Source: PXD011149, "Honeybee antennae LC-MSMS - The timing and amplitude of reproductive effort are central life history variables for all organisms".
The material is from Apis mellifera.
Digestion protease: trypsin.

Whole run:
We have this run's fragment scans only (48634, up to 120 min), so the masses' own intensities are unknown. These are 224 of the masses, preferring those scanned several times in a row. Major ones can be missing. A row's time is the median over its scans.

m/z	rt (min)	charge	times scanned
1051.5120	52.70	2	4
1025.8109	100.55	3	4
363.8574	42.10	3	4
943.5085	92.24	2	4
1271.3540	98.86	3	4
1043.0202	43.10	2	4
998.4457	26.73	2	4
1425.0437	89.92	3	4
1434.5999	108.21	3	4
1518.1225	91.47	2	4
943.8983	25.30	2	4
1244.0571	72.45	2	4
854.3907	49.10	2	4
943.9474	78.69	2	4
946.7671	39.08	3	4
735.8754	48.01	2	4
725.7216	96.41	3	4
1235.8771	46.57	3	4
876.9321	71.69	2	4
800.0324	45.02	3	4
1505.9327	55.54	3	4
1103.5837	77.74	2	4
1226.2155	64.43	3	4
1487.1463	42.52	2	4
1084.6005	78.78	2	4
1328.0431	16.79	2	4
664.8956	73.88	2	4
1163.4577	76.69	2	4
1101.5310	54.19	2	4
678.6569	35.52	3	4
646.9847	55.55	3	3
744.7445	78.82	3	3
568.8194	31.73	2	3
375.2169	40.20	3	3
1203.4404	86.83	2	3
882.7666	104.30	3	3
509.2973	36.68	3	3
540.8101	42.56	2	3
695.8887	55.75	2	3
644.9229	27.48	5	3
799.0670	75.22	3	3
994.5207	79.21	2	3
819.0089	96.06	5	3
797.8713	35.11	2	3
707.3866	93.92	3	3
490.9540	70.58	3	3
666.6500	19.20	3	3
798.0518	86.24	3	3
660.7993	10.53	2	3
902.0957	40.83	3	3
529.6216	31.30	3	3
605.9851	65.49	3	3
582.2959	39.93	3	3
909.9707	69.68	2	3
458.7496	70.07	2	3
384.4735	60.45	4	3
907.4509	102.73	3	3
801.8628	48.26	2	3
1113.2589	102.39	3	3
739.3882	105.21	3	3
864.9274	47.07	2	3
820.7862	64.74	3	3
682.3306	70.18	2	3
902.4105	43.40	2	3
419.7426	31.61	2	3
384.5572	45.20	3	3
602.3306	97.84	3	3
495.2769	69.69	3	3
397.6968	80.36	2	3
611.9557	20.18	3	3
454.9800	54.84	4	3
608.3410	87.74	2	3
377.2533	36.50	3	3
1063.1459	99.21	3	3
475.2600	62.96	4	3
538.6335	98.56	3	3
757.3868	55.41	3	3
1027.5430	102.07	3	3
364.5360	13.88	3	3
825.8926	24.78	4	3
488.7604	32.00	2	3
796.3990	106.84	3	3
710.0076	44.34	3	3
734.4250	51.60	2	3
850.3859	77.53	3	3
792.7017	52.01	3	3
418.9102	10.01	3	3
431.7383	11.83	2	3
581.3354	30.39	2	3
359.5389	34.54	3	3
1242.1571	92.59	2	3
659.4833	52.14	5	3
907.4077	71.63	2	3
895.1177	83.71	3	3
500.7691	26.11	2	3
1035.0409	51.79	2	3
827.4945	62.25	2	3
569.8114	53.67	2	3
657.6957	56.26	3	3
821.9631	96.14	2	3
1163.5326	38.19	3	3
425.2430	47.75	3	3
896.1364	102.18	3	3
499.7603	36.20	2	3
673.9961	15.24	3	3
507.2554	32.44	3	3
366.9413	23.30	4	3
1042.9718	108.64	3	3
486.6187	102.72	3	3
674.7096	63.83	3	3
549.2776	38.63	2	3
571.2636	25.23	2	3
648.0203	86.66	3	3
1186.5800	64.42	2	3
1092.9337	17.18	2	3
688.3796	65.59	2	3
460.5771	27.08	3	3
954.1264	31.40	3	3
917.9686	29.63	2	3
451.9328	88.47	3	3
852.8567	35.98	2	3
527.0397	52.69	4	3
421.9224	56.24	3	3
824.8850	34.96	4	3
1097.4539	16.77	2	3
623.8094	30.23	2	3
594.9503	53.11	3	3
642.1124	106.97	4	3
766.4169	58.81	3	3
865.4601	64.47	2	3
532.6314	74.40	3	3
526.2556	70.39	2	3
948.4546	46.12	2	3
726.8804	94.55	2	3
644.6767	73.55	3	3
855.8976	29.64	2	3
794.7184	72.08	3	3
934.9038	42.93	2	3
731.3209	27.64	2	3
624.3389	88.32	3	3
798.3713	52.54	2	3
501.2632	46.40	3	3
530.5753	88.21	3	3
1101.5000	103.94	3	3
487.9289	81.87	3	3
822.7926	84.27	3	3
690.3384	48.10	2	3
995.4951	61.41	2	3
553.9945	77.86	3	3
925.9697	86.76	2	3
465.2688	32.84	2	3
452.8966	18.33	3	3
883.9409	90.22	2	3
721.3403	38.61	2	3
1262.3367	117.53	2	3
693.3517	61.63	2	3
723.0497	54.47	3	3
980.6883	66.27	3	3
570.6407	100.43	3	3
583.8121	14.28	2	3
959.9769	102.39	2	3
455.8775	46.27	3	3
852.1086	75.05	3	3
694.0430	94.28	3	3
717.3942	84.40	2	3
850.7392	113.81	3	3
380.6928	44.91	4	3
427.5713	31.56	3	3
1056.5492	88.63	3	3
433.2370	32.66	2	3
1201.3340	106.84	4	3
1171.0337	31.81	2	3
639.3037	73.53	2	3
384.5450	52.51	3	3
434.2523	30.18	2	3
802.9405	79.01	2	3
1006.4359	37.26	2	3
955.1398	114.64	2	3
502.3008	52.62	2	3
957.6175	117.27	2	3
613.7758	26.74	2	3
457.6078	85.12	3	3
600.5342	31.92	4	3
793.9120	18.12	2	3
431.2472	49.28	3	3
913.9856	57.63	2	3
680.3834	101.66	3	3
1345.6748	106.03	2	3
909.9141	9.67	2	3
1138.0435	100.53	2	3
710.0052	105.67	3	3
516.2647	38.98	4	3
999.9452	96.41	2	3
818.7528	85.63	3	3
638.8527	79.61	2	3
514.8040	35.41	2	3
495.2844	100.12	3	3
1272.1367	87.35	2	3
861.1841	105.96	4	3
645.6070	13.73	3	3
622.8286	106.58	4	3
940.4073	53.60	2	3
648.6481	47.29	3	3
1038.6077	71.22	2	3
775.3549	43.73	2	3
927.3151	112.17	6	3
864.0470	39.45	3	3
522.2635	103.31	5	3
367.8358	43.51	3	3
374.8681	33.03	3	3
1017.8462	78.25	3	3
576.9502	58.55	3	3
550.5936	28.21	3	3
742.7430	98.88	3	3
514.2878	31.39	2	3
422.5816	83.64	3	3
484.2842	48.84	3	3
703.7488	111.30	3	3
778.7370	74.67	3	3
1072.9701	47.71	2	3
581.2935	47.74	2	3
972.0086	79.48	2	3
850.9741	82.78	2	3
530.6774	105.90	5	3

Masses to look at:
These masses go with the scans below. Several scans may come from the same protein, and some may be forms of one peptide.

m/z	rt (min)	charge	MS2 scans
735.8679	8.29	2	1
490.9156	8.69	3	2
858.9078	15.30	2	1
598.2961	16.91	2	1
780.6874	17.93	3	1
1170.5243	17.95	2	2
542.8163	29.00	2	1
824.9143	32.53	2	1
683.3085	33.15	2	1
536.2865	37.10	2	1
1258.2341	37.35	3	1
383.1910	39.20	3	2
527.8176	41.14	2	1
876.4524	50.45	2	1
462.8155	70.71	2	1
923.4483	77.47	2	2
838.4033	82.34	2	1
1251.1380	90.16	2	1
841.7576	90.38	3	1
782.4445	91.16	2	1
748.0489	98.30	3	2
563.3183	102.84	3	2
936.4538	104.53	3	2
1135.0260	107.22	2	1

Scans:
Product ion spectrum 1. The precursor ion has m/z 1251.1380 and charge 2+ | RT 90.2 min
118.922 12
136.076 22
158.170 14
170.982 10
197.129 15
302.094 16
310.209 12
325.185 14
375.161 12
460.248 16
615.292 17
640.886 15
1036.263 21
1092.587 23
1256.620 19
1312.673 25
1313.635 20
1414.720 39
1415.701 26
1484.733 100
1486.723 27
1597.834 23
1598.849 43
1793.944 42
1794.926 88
What each peak is:
136.08 → imm(Y)
310.21 → internal PVI
325.19 → b4-H2O
1092.59 → y10
1312.67 → y12
1484.73 → y14
1597.83 → y15
1598.85 → y15 isotope
1793.94 → y17
Proposed peptides:
1. LGTAYSDPVIATGYGAYMATPILR (60%)
Source protein: Proteasome subunit beta (411520, A0A7M7R717), if the peptide is right

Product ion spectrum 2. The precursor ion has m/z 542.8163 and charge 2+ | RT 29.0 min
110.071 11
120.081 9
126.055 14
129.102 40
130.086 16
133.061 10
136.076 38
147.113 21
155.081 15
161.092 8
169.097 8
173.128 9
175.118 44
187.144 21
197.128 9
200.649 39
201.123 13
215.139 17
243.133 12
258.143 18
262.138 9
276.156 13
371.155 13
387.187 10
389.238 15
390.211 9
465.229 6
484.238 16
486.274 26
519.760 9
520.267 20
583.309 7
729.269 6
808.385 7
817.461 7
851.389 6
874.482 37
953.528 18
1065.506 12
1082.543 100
What each peak is:
129.10 → y1-H2O
130.09 → y1-NH3
147.11 → y1
258.14 → y2-H2O
276.16 → y2
371.16 → internal PGTD
387.19 → internal GTDI
389.24 → y3
484.24 → b5
486.27 → y9^2
583.31 → internal PGTDIV
817.46 → y7
874.48 → y8
953.53 → y9-H2O
Proposed peptides:
1. IPGTDIVIEK (99%)
Source protein: Cytochrome P450 6k1 (LOC551560, A0A7M7GZ47)

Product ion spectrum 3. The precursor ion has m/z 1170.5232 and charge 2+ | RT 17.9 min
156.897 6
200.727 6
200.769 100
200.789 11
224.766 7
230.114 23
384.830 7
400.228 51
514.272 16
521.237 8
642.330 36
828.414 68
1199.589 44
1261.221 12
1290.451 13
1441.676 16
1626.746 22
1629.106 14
What each peak is:
400.23 → y3
514.27 → y4
642.33 → y5
828.41 → y6
1199.59 → y10
1441.68 → y12
1626.75 → y14
Proposed peptides:
1. GNDGGQGQGQNQGSQVWQNPQR (90%)
Source protein: Large proline-rich protein BAG6 (LOC408889, A0A7M7L5F7)

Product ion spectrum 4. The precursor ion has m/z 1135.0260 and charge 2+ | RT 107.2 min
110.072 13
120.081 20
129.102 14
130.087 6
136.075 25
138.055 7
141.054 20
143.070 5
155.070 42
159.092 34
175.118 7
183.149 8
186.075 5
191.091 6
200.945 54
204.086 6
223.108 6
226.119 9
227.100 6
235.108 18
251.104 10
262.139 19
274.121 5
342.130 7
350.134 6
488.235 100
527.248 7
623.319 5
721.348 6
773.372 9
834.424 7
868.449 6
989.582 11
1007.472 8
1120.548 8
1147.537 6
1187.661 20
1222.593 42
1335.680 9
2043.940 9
What each peak is:
120.08 → imm(F)
129.10 → y1-H2O
130.09 → y1-NH3
136.08 → imm(Y)
159.09 → imm(W)
227.10 → internal PE
235.11 → a2
262.14 → y2
350.13 → b3
488.24 → y4
773.37 → y6
1007.47 → y8
1120.55 → y9
Proposed peptides:
1. DFSWSPTDNVLAYWVPEDK (90%)
Source protein: Eukaryotic translation initiation factor 3 subunit B (410100, A0A7M7R612)

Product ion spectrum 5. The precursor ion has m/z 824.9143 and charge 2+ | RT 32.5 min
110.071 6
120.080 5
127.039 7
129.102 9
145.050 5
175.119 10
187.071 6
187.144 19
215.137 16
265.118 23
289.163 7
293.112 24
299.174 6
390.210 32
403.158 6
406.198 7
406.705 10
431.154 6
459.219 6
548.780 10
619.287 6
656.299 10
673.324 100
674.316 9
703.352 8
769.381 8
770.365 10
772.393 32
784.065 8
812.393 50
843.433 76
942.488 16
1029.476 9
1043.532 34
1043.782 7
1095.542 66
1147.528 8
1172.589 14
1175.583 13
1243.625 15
What each peak is:
175.12 → y1
187.07 → internal AD
265.12 → a2
293.11 → b2
390.21 → y3
406.20 → b3
459.22 → b4-H2O
656.30 → y6-NH3
673.32 → y6
772.39 → y7
843.43 → y8
942.49 → y9
1043.53 → y10
1172.59 → y11
1243.63 → y12
Proposed peptides:
1. EYIAETVAVPADSQR (99%)
Source protein: Large proline-rich protein BAG6 (LOC408889, A0A7M7L5F7)

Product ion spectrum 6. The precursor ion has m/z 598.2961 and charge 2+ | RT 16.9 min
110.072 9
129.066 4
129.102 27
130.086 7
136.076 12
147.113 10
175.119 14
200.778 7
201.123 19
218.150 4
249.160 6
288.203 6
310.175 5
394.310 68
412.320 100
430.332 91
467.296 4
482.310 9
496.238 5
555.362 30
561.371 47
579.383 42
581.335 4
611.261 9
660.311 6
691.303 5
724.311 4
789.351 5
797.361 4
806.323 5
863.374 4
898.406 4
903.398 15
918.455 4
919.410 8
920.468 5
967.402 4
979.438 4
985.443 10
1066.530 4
What each peak is:
129.10 → y1-H2O
130.09 → y1-NH3
136.08 → imm(Y)
147.11 → y1
201.12 → b2
310.18 → y2
Proposed peptides:
1. SLGDLGEDVYK (90%)
Source protein: Protein NDRG3 isoform X7 (LOC413005, A0A7M7R6L0)

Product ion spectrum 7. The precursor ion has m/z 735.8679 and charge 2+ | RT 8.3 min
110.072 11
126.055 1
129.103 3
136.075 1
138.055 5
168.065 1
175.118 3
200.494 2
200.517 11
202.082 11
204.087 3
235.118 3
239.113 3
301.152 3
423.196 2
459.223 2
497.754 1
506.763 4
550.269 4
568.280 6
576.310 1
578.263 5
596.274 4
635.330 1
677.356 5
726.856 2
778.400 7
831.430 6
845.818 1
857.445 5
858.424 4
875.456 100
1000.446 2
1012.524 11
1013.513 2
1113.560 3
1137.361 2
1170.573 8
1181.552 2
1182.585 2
What each peak is:
110.07 → imm(H)
175.12 → y1
202.08 → b2
235.12 → internal HP
239.11 → internal TH
301.15 → b3
459.22 → b5
497.75 → y9-H2O^2
506.76 → y9^2
568.28 → a6
576.31 → y5
578.26 → b6-H2O
596.27 → b6
635.33 → y12^2
677.36 → y6
726.86 → parent-H2O^2
778.40 → y7
857.45 → y8-H2O
858.42 → y8-NH3
875.46 → y8
1012.52 → y9
1113.56 → y10
1170.57 → y11
Proposed peptides:
1. SNVGTHPTTATQTR (99%)
Source protein: Large proline-rich protein BAG6 (LOC408889, A0A7M7L5F7)

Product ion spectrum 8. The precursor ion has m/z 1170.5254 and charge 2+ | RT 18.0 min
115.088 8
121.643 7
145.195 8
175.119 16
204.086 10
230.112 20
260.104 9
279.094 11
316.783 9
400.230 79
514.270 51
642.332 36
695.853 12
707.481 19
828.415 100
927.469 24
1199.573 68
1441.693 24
Same precursor as scan 3 and at about the same time. The peaks in common include that scan's y3, y4, y5, y6, y10 and y12.
What each peak is:
175.12 → y1
400.23 → y3
514.27 → y4
642.33 → y5
828.42 → y6
927.47 → y7
1199.57 → y10
1441.69 → y12
Proposed peptides:
1. GNDGGQGQGQNQGSQVWQNPQR (90%)
Source protein: Large proline-rich protein BAG6 (LOC408889, A0A7M7L5F7)

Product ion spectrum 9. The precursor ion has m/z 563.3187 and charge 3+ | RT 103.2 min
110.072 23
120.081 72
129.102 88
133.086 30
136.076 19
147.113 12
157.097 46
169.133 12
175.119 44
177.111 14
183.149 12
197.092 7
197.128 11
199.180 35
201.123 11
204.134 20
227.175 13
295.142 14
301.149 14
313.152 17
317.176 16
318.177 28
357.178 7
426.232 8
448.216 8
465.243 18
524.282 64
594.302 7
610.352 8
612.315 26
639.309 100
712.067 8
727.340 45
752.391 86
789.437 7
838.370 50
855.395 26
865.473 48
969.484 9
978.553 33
What each peak is:
136.08 → imm(Y)
175.12 → y1
197.09 → b2-NH3
295.14 → internal NPT-H2O
313.15 → internal NPT
426.23 → internal PTNL
524.28 → y4
610.35 → internal PTNLAL
639.31 → y5
752.39 → y6
865.47 → y7
978.55 → y8
Proposed peptides:
1. VNPTNLALLIDSYVR (90%)
Source protein: Protein NDRG3 isoform X7 (LOC413005, A0A7M7R6L0)

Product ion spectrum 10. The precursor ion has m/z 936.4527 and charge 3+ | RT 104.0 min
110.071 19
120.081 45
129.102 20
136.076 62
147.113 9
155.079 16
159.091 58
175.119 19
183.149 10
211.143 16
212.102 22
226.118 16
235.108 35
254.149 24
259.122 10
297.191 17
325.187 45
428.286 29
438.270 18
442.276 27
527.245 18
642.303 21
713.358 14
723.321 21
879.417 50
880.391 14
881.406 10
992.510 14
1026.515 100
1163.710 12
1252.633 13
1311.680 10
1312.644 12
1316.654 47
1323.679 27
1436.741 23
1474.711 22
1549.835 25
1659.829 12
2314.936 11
What each peak is:
120.08 → imm(F)
136.08 → imm(Y)
159.09 → imm(W)
175.12 → y1
235.11 → a2
442.28 → y4
527.25 → internal PTDNV
1026.52 → y9
1311.68 → y11
1474.71 → y12
Proposed peptides:
1. DFSWSPTDNVLAYWVPEDKDVPAR (60%)
Source protein: Eukaryotic translation initiation factor 3 subunit B (410100, A0A7M7R612), if the peptide is right

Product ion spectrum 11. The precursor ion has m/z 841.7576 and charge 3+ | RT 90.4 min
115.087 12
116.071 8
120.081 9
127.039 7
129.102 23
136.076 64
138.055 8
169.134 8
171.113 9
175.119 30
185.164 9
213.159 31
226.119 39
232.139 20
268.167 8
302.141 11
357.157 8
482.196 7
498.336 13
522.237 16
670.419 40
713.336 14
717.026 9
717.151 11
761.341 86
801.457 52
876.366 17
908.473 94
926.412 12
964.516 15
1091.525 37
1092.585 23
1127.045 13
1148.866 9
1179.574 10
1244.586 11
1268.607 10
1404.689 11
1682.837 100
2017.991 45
What each peak is:
136.08 → imm(Y)
171.11 → b2
175.12 → y1
498.34 → y4
670.42 → y6
801.46 → y7
926.41 → b9
964.52 → y8
1092.59 → y10
1268.61 → b13
2017.99 → y19
Proposed peptides:
1. LGTAYSDPVIATGYGAYMATPILR plus a sodium ion in place of a proton (+21.982 Da), site not determined (40%)
Source protein: Proteasome subunit beta (411520, A0A7M7R717), if the peptide is right

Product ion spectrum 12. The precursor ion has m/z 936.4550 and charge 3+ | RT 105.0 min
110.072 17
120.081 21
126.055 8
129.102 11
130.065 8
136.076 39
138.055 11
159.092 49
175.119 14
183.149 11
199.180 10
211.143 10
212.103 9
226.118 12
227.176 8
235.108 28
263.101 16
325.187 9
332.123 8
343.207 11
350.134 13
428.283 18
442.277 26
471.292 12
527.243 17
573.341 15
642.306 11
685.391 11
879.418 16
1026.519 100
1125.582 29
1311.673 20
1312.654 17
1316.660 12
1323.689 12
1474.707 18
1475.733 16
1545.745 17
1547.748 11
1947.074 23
Against scan 4, this peptide measures about 538.31 Da heavier. The peaks in common include that scan's b3. Shifted by that mass: that scan's y4 to 1026.52 (y9 here), y6 to 1311.67 (y11 here), y8 to 1545.75 (y13 here).
What each peak is:
120.08 → imm(F)
136.08 → imm(Y)
159.09 → imm(W)
175.12 → y1
235.11 → a2
263.10 → b2
332.12 → b3-H2O
343.21 → y3
350.13 → b3
442.28 → y4
527.24 → internal PTDNV
685.39 → y6
1026.52 → y9
1125.58 → y10
1311.67 → y11
1474.71 → y12
1545.75 → y13
Proposed peptides:
1. DFSWSPTDNVLAYWVPEDKDVPAR (90%)
Source protein: Eukaryotic translation initiation factor 3 subunit B (410100, A0A7M7R612)

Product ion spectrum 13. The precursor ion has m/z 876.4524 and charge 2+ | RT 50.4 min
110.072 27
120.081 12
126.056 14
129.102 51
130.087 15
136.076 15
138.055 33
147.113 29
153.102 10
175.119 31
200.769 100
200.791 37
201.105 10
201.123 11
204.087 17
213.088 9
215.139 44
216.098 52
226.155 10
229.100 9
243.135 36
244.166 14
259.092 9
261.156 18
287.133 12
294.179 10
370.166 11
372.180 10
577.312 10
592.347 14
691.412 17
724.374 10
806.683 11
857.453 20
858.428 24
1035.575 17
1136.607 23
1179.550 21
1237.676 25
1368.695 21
What each peak is:
120.08 → imm(F)
129.10 → y1-H2O
130.09 → y1-NH3
147.11 → y1
216.10 → b2
287.13 → b3
294.18 → y2
592.35 → y5
691.41 → y6
724.37 → y14-H2O^2
1035.58 → y10
1237.68 → y12
1368.70 → y13
Proposed peptides:
1. SQAPMTTGTSVVGIQFK (99%)
Source protein: Proteasome subunit beta (411520, A0A7M7R717)

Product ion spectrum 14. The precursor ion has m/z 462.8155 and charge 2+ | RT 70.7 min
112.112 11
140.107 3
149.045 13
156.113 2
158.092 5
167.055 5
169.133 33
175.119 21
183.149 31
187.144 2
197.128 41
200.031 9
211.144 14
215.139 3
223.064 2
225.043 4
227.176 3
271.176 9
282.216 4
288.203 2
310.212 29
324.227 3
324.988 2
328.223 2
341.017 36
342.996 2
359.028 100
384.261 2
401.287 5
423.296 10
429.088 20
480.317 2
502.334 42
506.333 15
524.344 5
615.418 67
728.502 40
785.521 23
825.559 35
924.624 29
What each peak is:
169.13 → a2
183.15 → internal PL-CO
197.13 → b2
211.14 → internal PL
227.18 → internal LI
282.22 → a3
310.21 → b3
324.23 → b6-NH3^2
423.30 → b4
502.33 → y4
615.42 → y5
728.50 → y6
825.56 → y7
924.62 → parent
Proposed peptides:
1. VPLILKNK (95%)
Source protein: cysteine--tRNA ligase (LOC725909, A0A7M7L518)

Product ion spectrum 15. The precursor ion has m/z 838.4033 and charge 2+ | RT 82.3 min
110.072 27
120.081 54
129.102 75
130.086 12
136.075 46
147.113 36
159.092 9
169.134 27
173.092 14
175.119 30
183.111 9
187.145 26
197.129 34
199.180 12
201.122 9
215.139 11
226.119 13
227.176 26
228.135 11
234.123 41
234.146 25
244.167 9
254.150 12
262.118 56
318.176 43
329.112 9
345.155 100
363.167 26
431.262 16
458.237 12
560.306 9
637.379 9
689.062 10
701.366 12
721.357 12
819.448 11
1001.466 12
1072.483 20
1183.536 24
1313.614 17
What each peak is:
120.08 → imm(F)
129.10 → y1-H2O
130.09 → y1-NH3
136.08 → imm(Y)
147.11 → y1
187.15 → internal TI-CO
197.13 → internal TI-H2O
215.14 → internal TI
234.12 → a2
262.12 → b2
318.18 → y3
345.16 → b3-H2O
363.17 → b3
431.26 → y4
458.24 → b4-H2O
560.31 → y5
1001.47 → b8
1072.48 → y9
1183.54 → y10-NH3
1313.61 → y11
Proposed peptides:
1. NFTIQSFYDEIGNK (99%)
Source protein: Cytochrome P450 6k1 (LOC551560, A0A7M7GZ47)

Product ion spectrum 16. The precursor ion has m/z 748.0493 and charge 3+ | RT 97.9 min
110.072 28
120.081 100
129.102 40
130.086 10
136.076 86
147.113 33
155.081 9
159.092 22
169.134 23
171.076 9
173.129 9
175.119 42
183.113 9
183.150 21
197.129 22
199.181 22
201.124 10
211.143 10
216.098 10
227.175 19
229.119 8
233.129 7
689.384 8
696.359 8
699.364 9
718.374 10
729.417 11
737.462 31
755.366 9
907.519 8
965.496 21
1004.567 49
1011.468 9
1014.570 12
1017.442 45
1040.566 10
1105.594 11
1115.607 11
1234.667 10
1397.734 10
What each peak is:
120.08 → imm(F)
129.10 → y1-H2O
130.09 → y1-NH3
136.08 → imm(Y)
147.11 → y1
699.36 → y12^2
907.52 → y8
1004.57 → y9
1234.67 → y11
1397.73 → y12
Proposed peptides:
1. MGEDILSVYETPSFGLLDKK (90%)
Source protein: Eukaryotic translation initiation factor 3 subunit B (410100, A0A7M7R612)

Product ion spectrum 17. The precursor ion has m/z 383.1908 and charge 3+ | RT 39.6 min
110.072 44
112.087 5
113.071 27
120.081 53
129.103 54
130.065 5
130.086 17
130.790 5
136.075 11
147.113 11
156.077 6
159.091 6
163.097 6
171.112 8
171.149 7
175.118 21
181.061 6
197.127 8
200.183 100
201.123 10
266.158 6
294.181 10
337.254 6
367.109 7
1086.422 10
What each peak is: no ion series assigned
Proposed peptides: unassigned

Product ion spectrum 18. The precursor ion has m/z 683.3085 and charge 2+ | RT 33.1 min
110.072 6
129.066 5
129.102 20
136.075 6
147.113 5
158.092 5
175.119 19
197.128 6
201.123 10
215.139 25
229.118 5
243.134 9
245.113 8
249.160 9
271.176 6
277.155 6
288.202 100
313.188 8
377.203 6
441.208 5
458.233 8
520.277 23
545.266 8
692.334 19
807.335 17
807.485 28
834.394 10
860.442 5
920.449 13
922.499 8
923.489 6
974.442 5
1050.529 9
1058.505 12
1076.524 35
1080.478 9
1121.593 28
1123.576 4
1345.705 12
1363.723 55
What each peak is:
129.10 → a2
158.09 → y1-NH3
175.12 → y1
441.21 → y4-NH3
458.23 → y4
545.27 → y5
692.33 → y6
920.45 → y8
1080.48 → y9
Proposed peptides:
1. GVEC[Carbamidomethyl]IDFSPGER (99%)
Source protein: Eukaryotic translation initiation factor 3 subunit B (410100, A0A7M7R612)

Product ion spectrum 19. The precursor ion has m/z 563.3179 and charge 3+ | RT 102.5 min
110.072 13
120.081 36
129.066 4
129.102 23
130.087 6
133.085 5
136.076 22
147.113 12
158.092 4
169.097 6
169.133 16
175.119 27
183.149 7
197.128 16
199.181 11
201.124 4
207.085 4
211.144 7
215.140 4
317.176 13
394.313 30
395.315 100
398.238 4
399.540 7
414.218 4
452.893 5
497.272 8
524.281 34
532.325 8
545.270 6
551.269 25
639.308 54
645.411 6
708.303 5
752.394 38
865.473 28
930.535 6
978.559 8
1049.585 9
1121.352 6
The same precursor as scan 9. The peaks in common include scan 9's y1, y4, y5, y6, y7 and y8.
What each peak is:
136.08 → imm(Y)
158.09 → y1-NH3
175.12 → y1
497.27 → internal PTNLA
524.28 → y4
639.31 → y5
752.39 → y6
865.47 → y7
978.56 → y8
1049.59 → y9
Proposed peptides:
1. VNPTNLALLIDSYVR (98%)
Source protein: Protein NDRG3 isoform X7 (LOC413005, A0A7M7R6L0)

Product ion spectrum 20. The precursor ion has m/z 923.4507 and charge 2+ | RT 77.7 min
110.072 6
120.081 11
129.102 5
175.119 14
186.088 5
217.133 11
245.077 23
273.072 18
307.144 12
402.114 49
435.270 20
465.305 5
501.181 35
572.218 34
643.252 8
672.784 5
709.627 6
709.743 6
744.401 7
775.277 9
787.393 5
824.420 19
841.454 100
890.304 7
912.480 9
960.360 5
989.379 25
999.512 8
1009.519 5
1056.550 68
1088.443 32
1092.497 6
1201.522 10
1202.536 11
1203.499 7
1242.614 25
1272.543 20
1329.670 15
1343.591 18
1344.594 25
What each peak is:
120.08 → imm(F)
175.12 → y1
435.27 → y3
744.40 → y6
787.39 → y14^2
824.42 → y7-NH3
841.45 → y7
912.48 → y8
999.51 → y9
1056.55 → y10
1242.61 → y11
1329.67 → y12
Proposed peptides:
1. ASGGPFSWGSAPPPDFIR (99%)
Source protein: Large proline-rich protein BAG6 (LOC408889, A0A7M7L5F7)

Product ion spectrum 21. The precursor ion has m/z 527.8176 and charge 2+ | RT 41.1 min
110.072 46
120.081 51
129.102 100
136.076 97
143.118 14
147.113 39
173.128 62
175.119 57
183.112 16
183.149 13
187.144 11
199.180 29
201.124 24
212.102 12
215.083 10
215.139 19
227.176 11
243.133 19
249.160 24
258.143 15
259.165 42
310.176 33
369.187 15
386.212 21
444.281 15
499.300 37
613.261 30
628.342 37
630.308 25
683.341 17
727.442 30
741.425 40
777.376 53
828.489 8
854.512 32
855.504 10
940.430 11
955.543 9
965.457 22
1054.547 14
What each peak is:
173.13 → a2
175.12 → y1
183.11 → b2-H2O
201.12 → b2
369.19 → y3-NH3
386.21 → y3
499.30 → y4
628.34 → y5
741.43 → y6
854.51 → y7
Proposed peptides:
1. VTLLEIPNR (99%)
Source protein: Eukaryotic translation initiation factor 3 subunit B (410100, A0A7M7R612)

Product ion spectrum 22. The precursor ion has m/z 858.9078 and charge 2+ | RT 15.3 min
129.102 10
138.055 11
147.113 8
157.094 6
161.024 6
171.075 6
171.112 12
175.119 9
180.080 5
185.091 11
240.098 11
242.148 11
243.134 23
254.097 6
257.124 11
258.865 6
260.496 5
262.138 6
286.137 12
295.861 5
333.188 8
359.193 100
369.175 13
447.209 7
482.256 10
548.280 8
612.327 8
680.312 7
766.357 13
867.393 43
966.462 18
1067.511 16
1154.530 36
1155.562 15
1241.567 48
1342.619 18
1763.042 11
What each peak is:
175.12 → y1
185.09 → b2-H2O
286.14 → b3-H2O
333.19 → y3
548.28 → y5
766.36 → y7
867.39 → y8
966.46 → y9
1067.51 → y10
1154.53 → y11
1241.57 → y12
1342.62 → y13
Proposed peptides:
1. TTTATSSTVTSMSQGTR (99%)
Source protein: Large proline-rich protein BAG6 (LOC408889, A0A7M7L5F7)

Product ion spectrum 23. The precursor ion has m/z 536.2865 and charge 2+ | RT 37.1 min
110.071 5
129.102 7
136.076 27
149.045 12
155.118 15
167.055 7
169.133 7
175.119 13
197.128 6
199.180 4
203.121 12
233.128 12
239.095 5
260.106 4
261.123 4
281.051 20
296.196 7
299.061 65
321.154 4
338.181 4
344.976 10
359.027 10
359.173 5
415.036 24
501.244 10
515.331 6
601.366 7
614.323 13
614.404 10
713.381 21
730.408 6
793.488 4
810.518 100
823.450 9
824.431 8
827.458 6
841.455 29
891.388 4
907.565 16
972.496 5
What each peak is:
136.08 → imm(Y)
175.12 → y1
203.12 → a2
321.15 → y2-NH3
338.18 → y2
359.17 → b3
501.24 → y3
614.32 → y4
824.43 → y6-NH3
841.46 → y6
972.50 → y7
Proposed peptides:
1. VMQVLYYR (99%)
Source protein: Proteasome subunit beta (411520, A0A7M7R717)

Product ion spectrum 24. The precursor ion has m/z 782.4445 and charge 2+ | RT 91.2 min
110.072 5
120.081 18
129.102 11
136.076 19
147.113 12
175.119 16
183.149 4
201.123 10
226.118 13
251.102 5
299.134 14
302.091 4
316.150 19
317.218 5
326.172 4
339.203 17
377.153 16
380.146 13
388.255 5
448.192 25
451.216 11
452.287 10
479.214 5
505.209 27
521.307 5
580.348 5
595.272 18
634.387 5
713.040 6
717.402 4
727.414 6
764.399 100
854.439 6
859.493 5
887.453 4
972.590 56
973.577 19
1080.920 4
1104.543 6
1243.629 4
What each peak is:
120.08 → imm(F)
129.10 → y1-H2O
136.08 → imm(Y)
147.11 → y1
201.12 → b2
316.15 → b3
339.20 → internal IPQ
380.15 → internal TDY
451.22 → a4
452.29 → internal IPQI
479.21 → b4
521.31 → y4
580.35 → internal PQIIQ
634.39 → y5
727.41 → internal PQIIQF
972.59 → y8
Proposed peptides:
1. VTDYIPQIIQFVK (99%)
Source protein: cysteine--tRNA ligase (LOC725909, A0A7M7L518)

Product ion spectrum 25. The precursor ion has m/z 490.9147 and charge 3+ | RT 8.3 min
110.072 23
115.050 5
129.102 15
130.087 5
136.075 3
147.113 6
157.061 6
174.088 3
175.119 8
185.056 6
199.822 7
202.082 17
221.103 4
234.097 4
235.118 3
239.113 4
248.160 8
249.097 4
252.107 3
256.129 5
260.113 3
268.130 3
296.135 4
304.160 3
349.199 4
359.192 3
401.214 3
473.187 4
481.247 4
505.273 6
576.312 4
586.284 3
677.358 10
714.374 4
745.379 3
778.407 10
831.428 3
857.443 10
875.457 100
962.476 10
The same neutral mass as scan 7, at another charge and at about the same time. Recurring here: scan 7's b2, y1, y5, y6, y7 and y8.
What each peak is:
110.07 → imm(H)
174.09 → a2
175.12 → y1
185.06 → b2-NH3
202.08 → b2
221.10 → internal TH-H2O
235.12 → internal HP
239.11 → internal TH
296.14 → internal GTH
505.27 → y4
576.31 → y5
677.36 → y6
778.41 → y7
857.44 → y8-H2O
875.46 → y8
Proposed peptides:
1. SNVGTHPTTATQTR (99%)
Source protein: Large proline-rich protein BAG6 (LOC408889, A0A7M7L5F7)

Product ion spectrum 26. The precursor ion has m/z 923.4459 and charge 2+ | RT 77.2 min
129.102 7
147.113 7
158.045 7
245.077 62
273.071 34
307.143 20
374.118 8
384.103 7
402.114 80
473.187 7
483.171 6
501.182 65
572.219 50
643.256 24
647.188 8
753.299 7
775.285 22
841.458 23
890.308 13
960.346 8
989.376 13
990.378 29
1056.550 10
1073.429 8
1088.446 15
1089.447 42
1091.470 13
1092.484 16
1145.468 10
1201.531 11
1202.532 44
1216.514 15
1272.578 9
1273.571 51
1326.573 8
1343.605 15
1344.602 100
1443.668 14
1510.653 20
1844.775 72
What each peak is:
841.46 → y7
1056.55 → y10
Proposed peptides:
1. ASGGPFSWGSAPPPDFIR (60%)
Source protein: Large proline-rich protein BAG6 (LOC408889, A0A7M7L5F7), if the peptide is right

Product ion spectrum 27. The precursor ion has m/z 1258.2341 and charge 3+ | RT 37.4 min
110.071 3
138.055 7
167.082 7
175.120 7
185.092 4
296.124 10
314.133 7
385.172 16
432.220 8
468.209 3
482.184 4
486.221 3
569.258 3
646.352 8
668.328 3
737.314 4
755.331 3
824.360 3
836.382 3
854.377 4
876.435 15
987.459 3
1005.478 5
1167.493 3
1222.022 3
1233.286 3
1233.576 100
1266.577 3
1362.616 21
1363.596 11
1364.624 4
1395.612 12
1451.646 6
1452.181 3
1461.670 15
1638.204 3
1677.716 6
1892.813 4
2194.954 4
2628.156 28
What each peak is:
110.07 → imm(H)
167.08 → internal PS-H2O
175.12 → y1
185.09 → internal PS
296.12 → internal PSE-H2O
314.13 → internal PSE
385.17 → internal APSE
432.22 → y3
482.18 → b5-H2O
646.35 → y5
755.33 → b8-H2O
854.38 → b9-H2O
876.44 → y7
987.46 → y8-H2O
1005.48 → y8
1222.02 → y21-NH3^2
1233.58 → y10
1362.62 → y11
1461.67 → y12
1892.81 → y16
2194.95 → y19
2628.16 → y23
Proposed peptides:
1. DAPSEATTVSSVPAHQSSQSQSEVEPMETETIQER (90%)
Source protein: Large proline-rich protein BAG6 (LOC408889, A0A7M7L5F7)

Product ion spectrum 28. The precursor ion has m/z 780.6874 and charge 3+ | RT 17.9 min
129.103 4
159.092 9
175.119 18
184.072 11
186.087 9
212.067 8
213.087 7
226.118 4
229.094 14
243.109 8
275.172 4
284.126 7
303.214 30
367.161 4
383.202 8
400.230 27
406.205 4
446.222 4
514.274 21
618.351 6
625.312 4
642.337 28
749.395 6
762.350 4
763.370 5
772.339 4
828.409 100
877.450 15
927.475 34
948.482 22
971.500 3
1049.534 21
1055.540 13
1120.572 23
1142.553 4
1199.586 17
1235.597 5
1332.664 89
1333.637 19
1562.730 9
The same neutral mass as scan 8, at another charge and at about the same time. The peaks in common include scan 8's y1, y3, y4, y5, y6, y7 and y10.
What each peak is:
159.09 → imm(W)
175.12 → y1
186.09 → internal GQ
226.12 → internal PQ
243.11 → internal QN
383.20 → y3-NH3
400.23 → y3
514.27 → y4
625.31 → y5-NH3
642.34 → y5
828.41 → y6
927.48 → y7
1055.54 → y8
1142.55 → y9
1199.59 → y10
Proposed peptides:
1. GNDGGQGQGQNQGSQVWQNPQR (90%)
Source protein: Large proline-rich protein BAG6 (LOC408889, A0A7M7L5F7)

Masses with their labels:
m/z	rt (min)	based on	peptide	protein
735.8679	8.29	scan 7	SNVGTHPTTATQTR	Large proline-rich protein BAG6 (A0A7M7L5F7)
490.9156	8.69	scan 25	SNVGTHPTTATQTR	Large proline-rich protein BAG6 (A0A7M7L5F7)
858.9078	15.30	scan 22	TTTATSSTVTSMSQGTR	Large proline-rich protein BAG6 (A0A7M7L5F7)
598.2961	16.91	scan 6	SLGDLGEDVYK	Protein NDRG3 isoform X7 (A0A7M7R6L0)
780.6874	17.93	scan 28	GNDGGQGQGQNQGSQVWQNPQR	Large proline-rich protein BAG6 (A0A7M7L5F7)
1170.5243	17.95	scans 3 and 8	GNDGGQGQGQNQGSQVWQNPQR	Large proline-rich protein BAG6 (A0A7M7L5F7)
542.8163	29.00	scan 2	IPGTDIVIEK	Cytochrome P450 6k1 (A0A7M7GZ47)
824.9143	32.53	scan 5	EYIAETVAVPADSQR	Large proline-rich protein BAG6 (A0A7M7L5F7)
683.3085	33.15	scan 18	GVEC[Carbamidomethyl]IDFSPGER	Eukaryotic translation initiation factor 3 subunit B (A0A7M7R612)
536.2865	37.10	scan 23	VMQVLYYR	Proteasome subunit beta (A0A7M7R717)
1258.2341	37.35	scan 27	DAPSEATTVSSVPAHQSSQSQSEVEPMETETIQER	Large proline-rich protein BAG6 (A0A7M7L5F7)
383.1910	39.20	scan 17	not assigned	-
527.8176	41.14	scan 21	VTLLEIPNR	Eukaryotic translation initiation factor 3 subunit B (A0A7M7R612)
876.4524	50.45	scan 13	SQAPMTTGTSVVGIQFK	Proteasome subunit beta (A0A7M7R717)
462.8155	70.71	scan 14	VPLILKNK	cysteine--tRNA ligase (A0A7M7L518)
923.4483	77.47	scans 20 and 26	ASGGPFSWGSAPPPDFIR	Large proline-rich protein BAG6 (A0A7M7L5F7)
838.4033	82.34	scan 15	NFTIQSFYDEIGNK	Cytochrome P450 6k1 (A0A7M7GZ47)
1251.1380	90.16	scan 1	LGTAYSDPVIATGYGAYMATPILR (uncertain)	Proteasome subunit beta (A0A7M7R717), if the peptide is right
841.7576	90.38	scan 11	LGTAYSDPVIATGYGAYMATPILR plus a sodium ion in place of a proton (+21.982 Da), site not determined (only a guess)	Proteasome subunit beta (A0A7M7R717), if the peptide is right
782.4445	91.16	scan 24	VTDYIPQIIQFVK	cysteine--tRNA ligase (A0A7M7L518)
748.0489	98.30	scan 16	MGEDILSVYETPSFGLLDKK	Eukaryotic translation initiation factor 3 subunit B (A0A7M7R612)
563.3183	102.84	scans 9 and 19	VNPTNLALLIDSYVR	Protein NDRG3 isoform X7 (A0A7M7R6L0)
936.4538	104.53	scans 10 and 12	DFSWSPTDNVLAYWVPEDKDVPAR	Eukaryotic translation initiation factor 3 subunit B (A0A7M7R612)
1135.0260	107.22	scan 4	DFSWSPTDNVLAYWVPEDK	Eukaryotic translation initiation factor 3 subunit B (A0A7M7R612)

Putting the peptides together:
- Scans 2 and 15: 2 peptides of Cytochrome P450 6k1 (LOC551560, A0A7M7GZ47). These scans cover residues 111-124 and 388-397 of its 502 residues.
- Scans 3, 5, 7, 8, 20, 22, 25, 27 and 28: 6 peptides of Large proline-rich protein BAG6 (LOC408889, A0A7M7L5F7). These scans cover residues 30-44, 82-103, 527-544, 595-608, 649-665 and 1038-1072 of its 1239 residues. Scan 26 may belong here too.
- Scans 4, 12, 16, 18 and 21: 5 peptides of Eukaryotic translation initiation factor 3 subunit B (410100, A0A7M7R612). These scans cover residues 257-268, 323-342 and 351-383 of its 702 residues. Scan 10 may belong here too.
- Scans 6, 9 and 19: 2 peptides of Protein NDRG3 isoform X7 (LOC413005, A0A7M7R6L0). These scans cover residues 11-21 and 314-328 of its 474 residues.
- Scans 13 and 23: 2 peptides of Proteasome subunit beta (411520, A0A7M7R717). These scans cover residues 53-69 and 224-231 of its 267 residues. Scans 1 and 11 may belong here too.
- Scans 14 and 24: 2 peptides of cysteine--tRNA ligase (LOC725909, A0A7M7L518). These scans cover residues 54-61 and 156-168 of its 522 residues.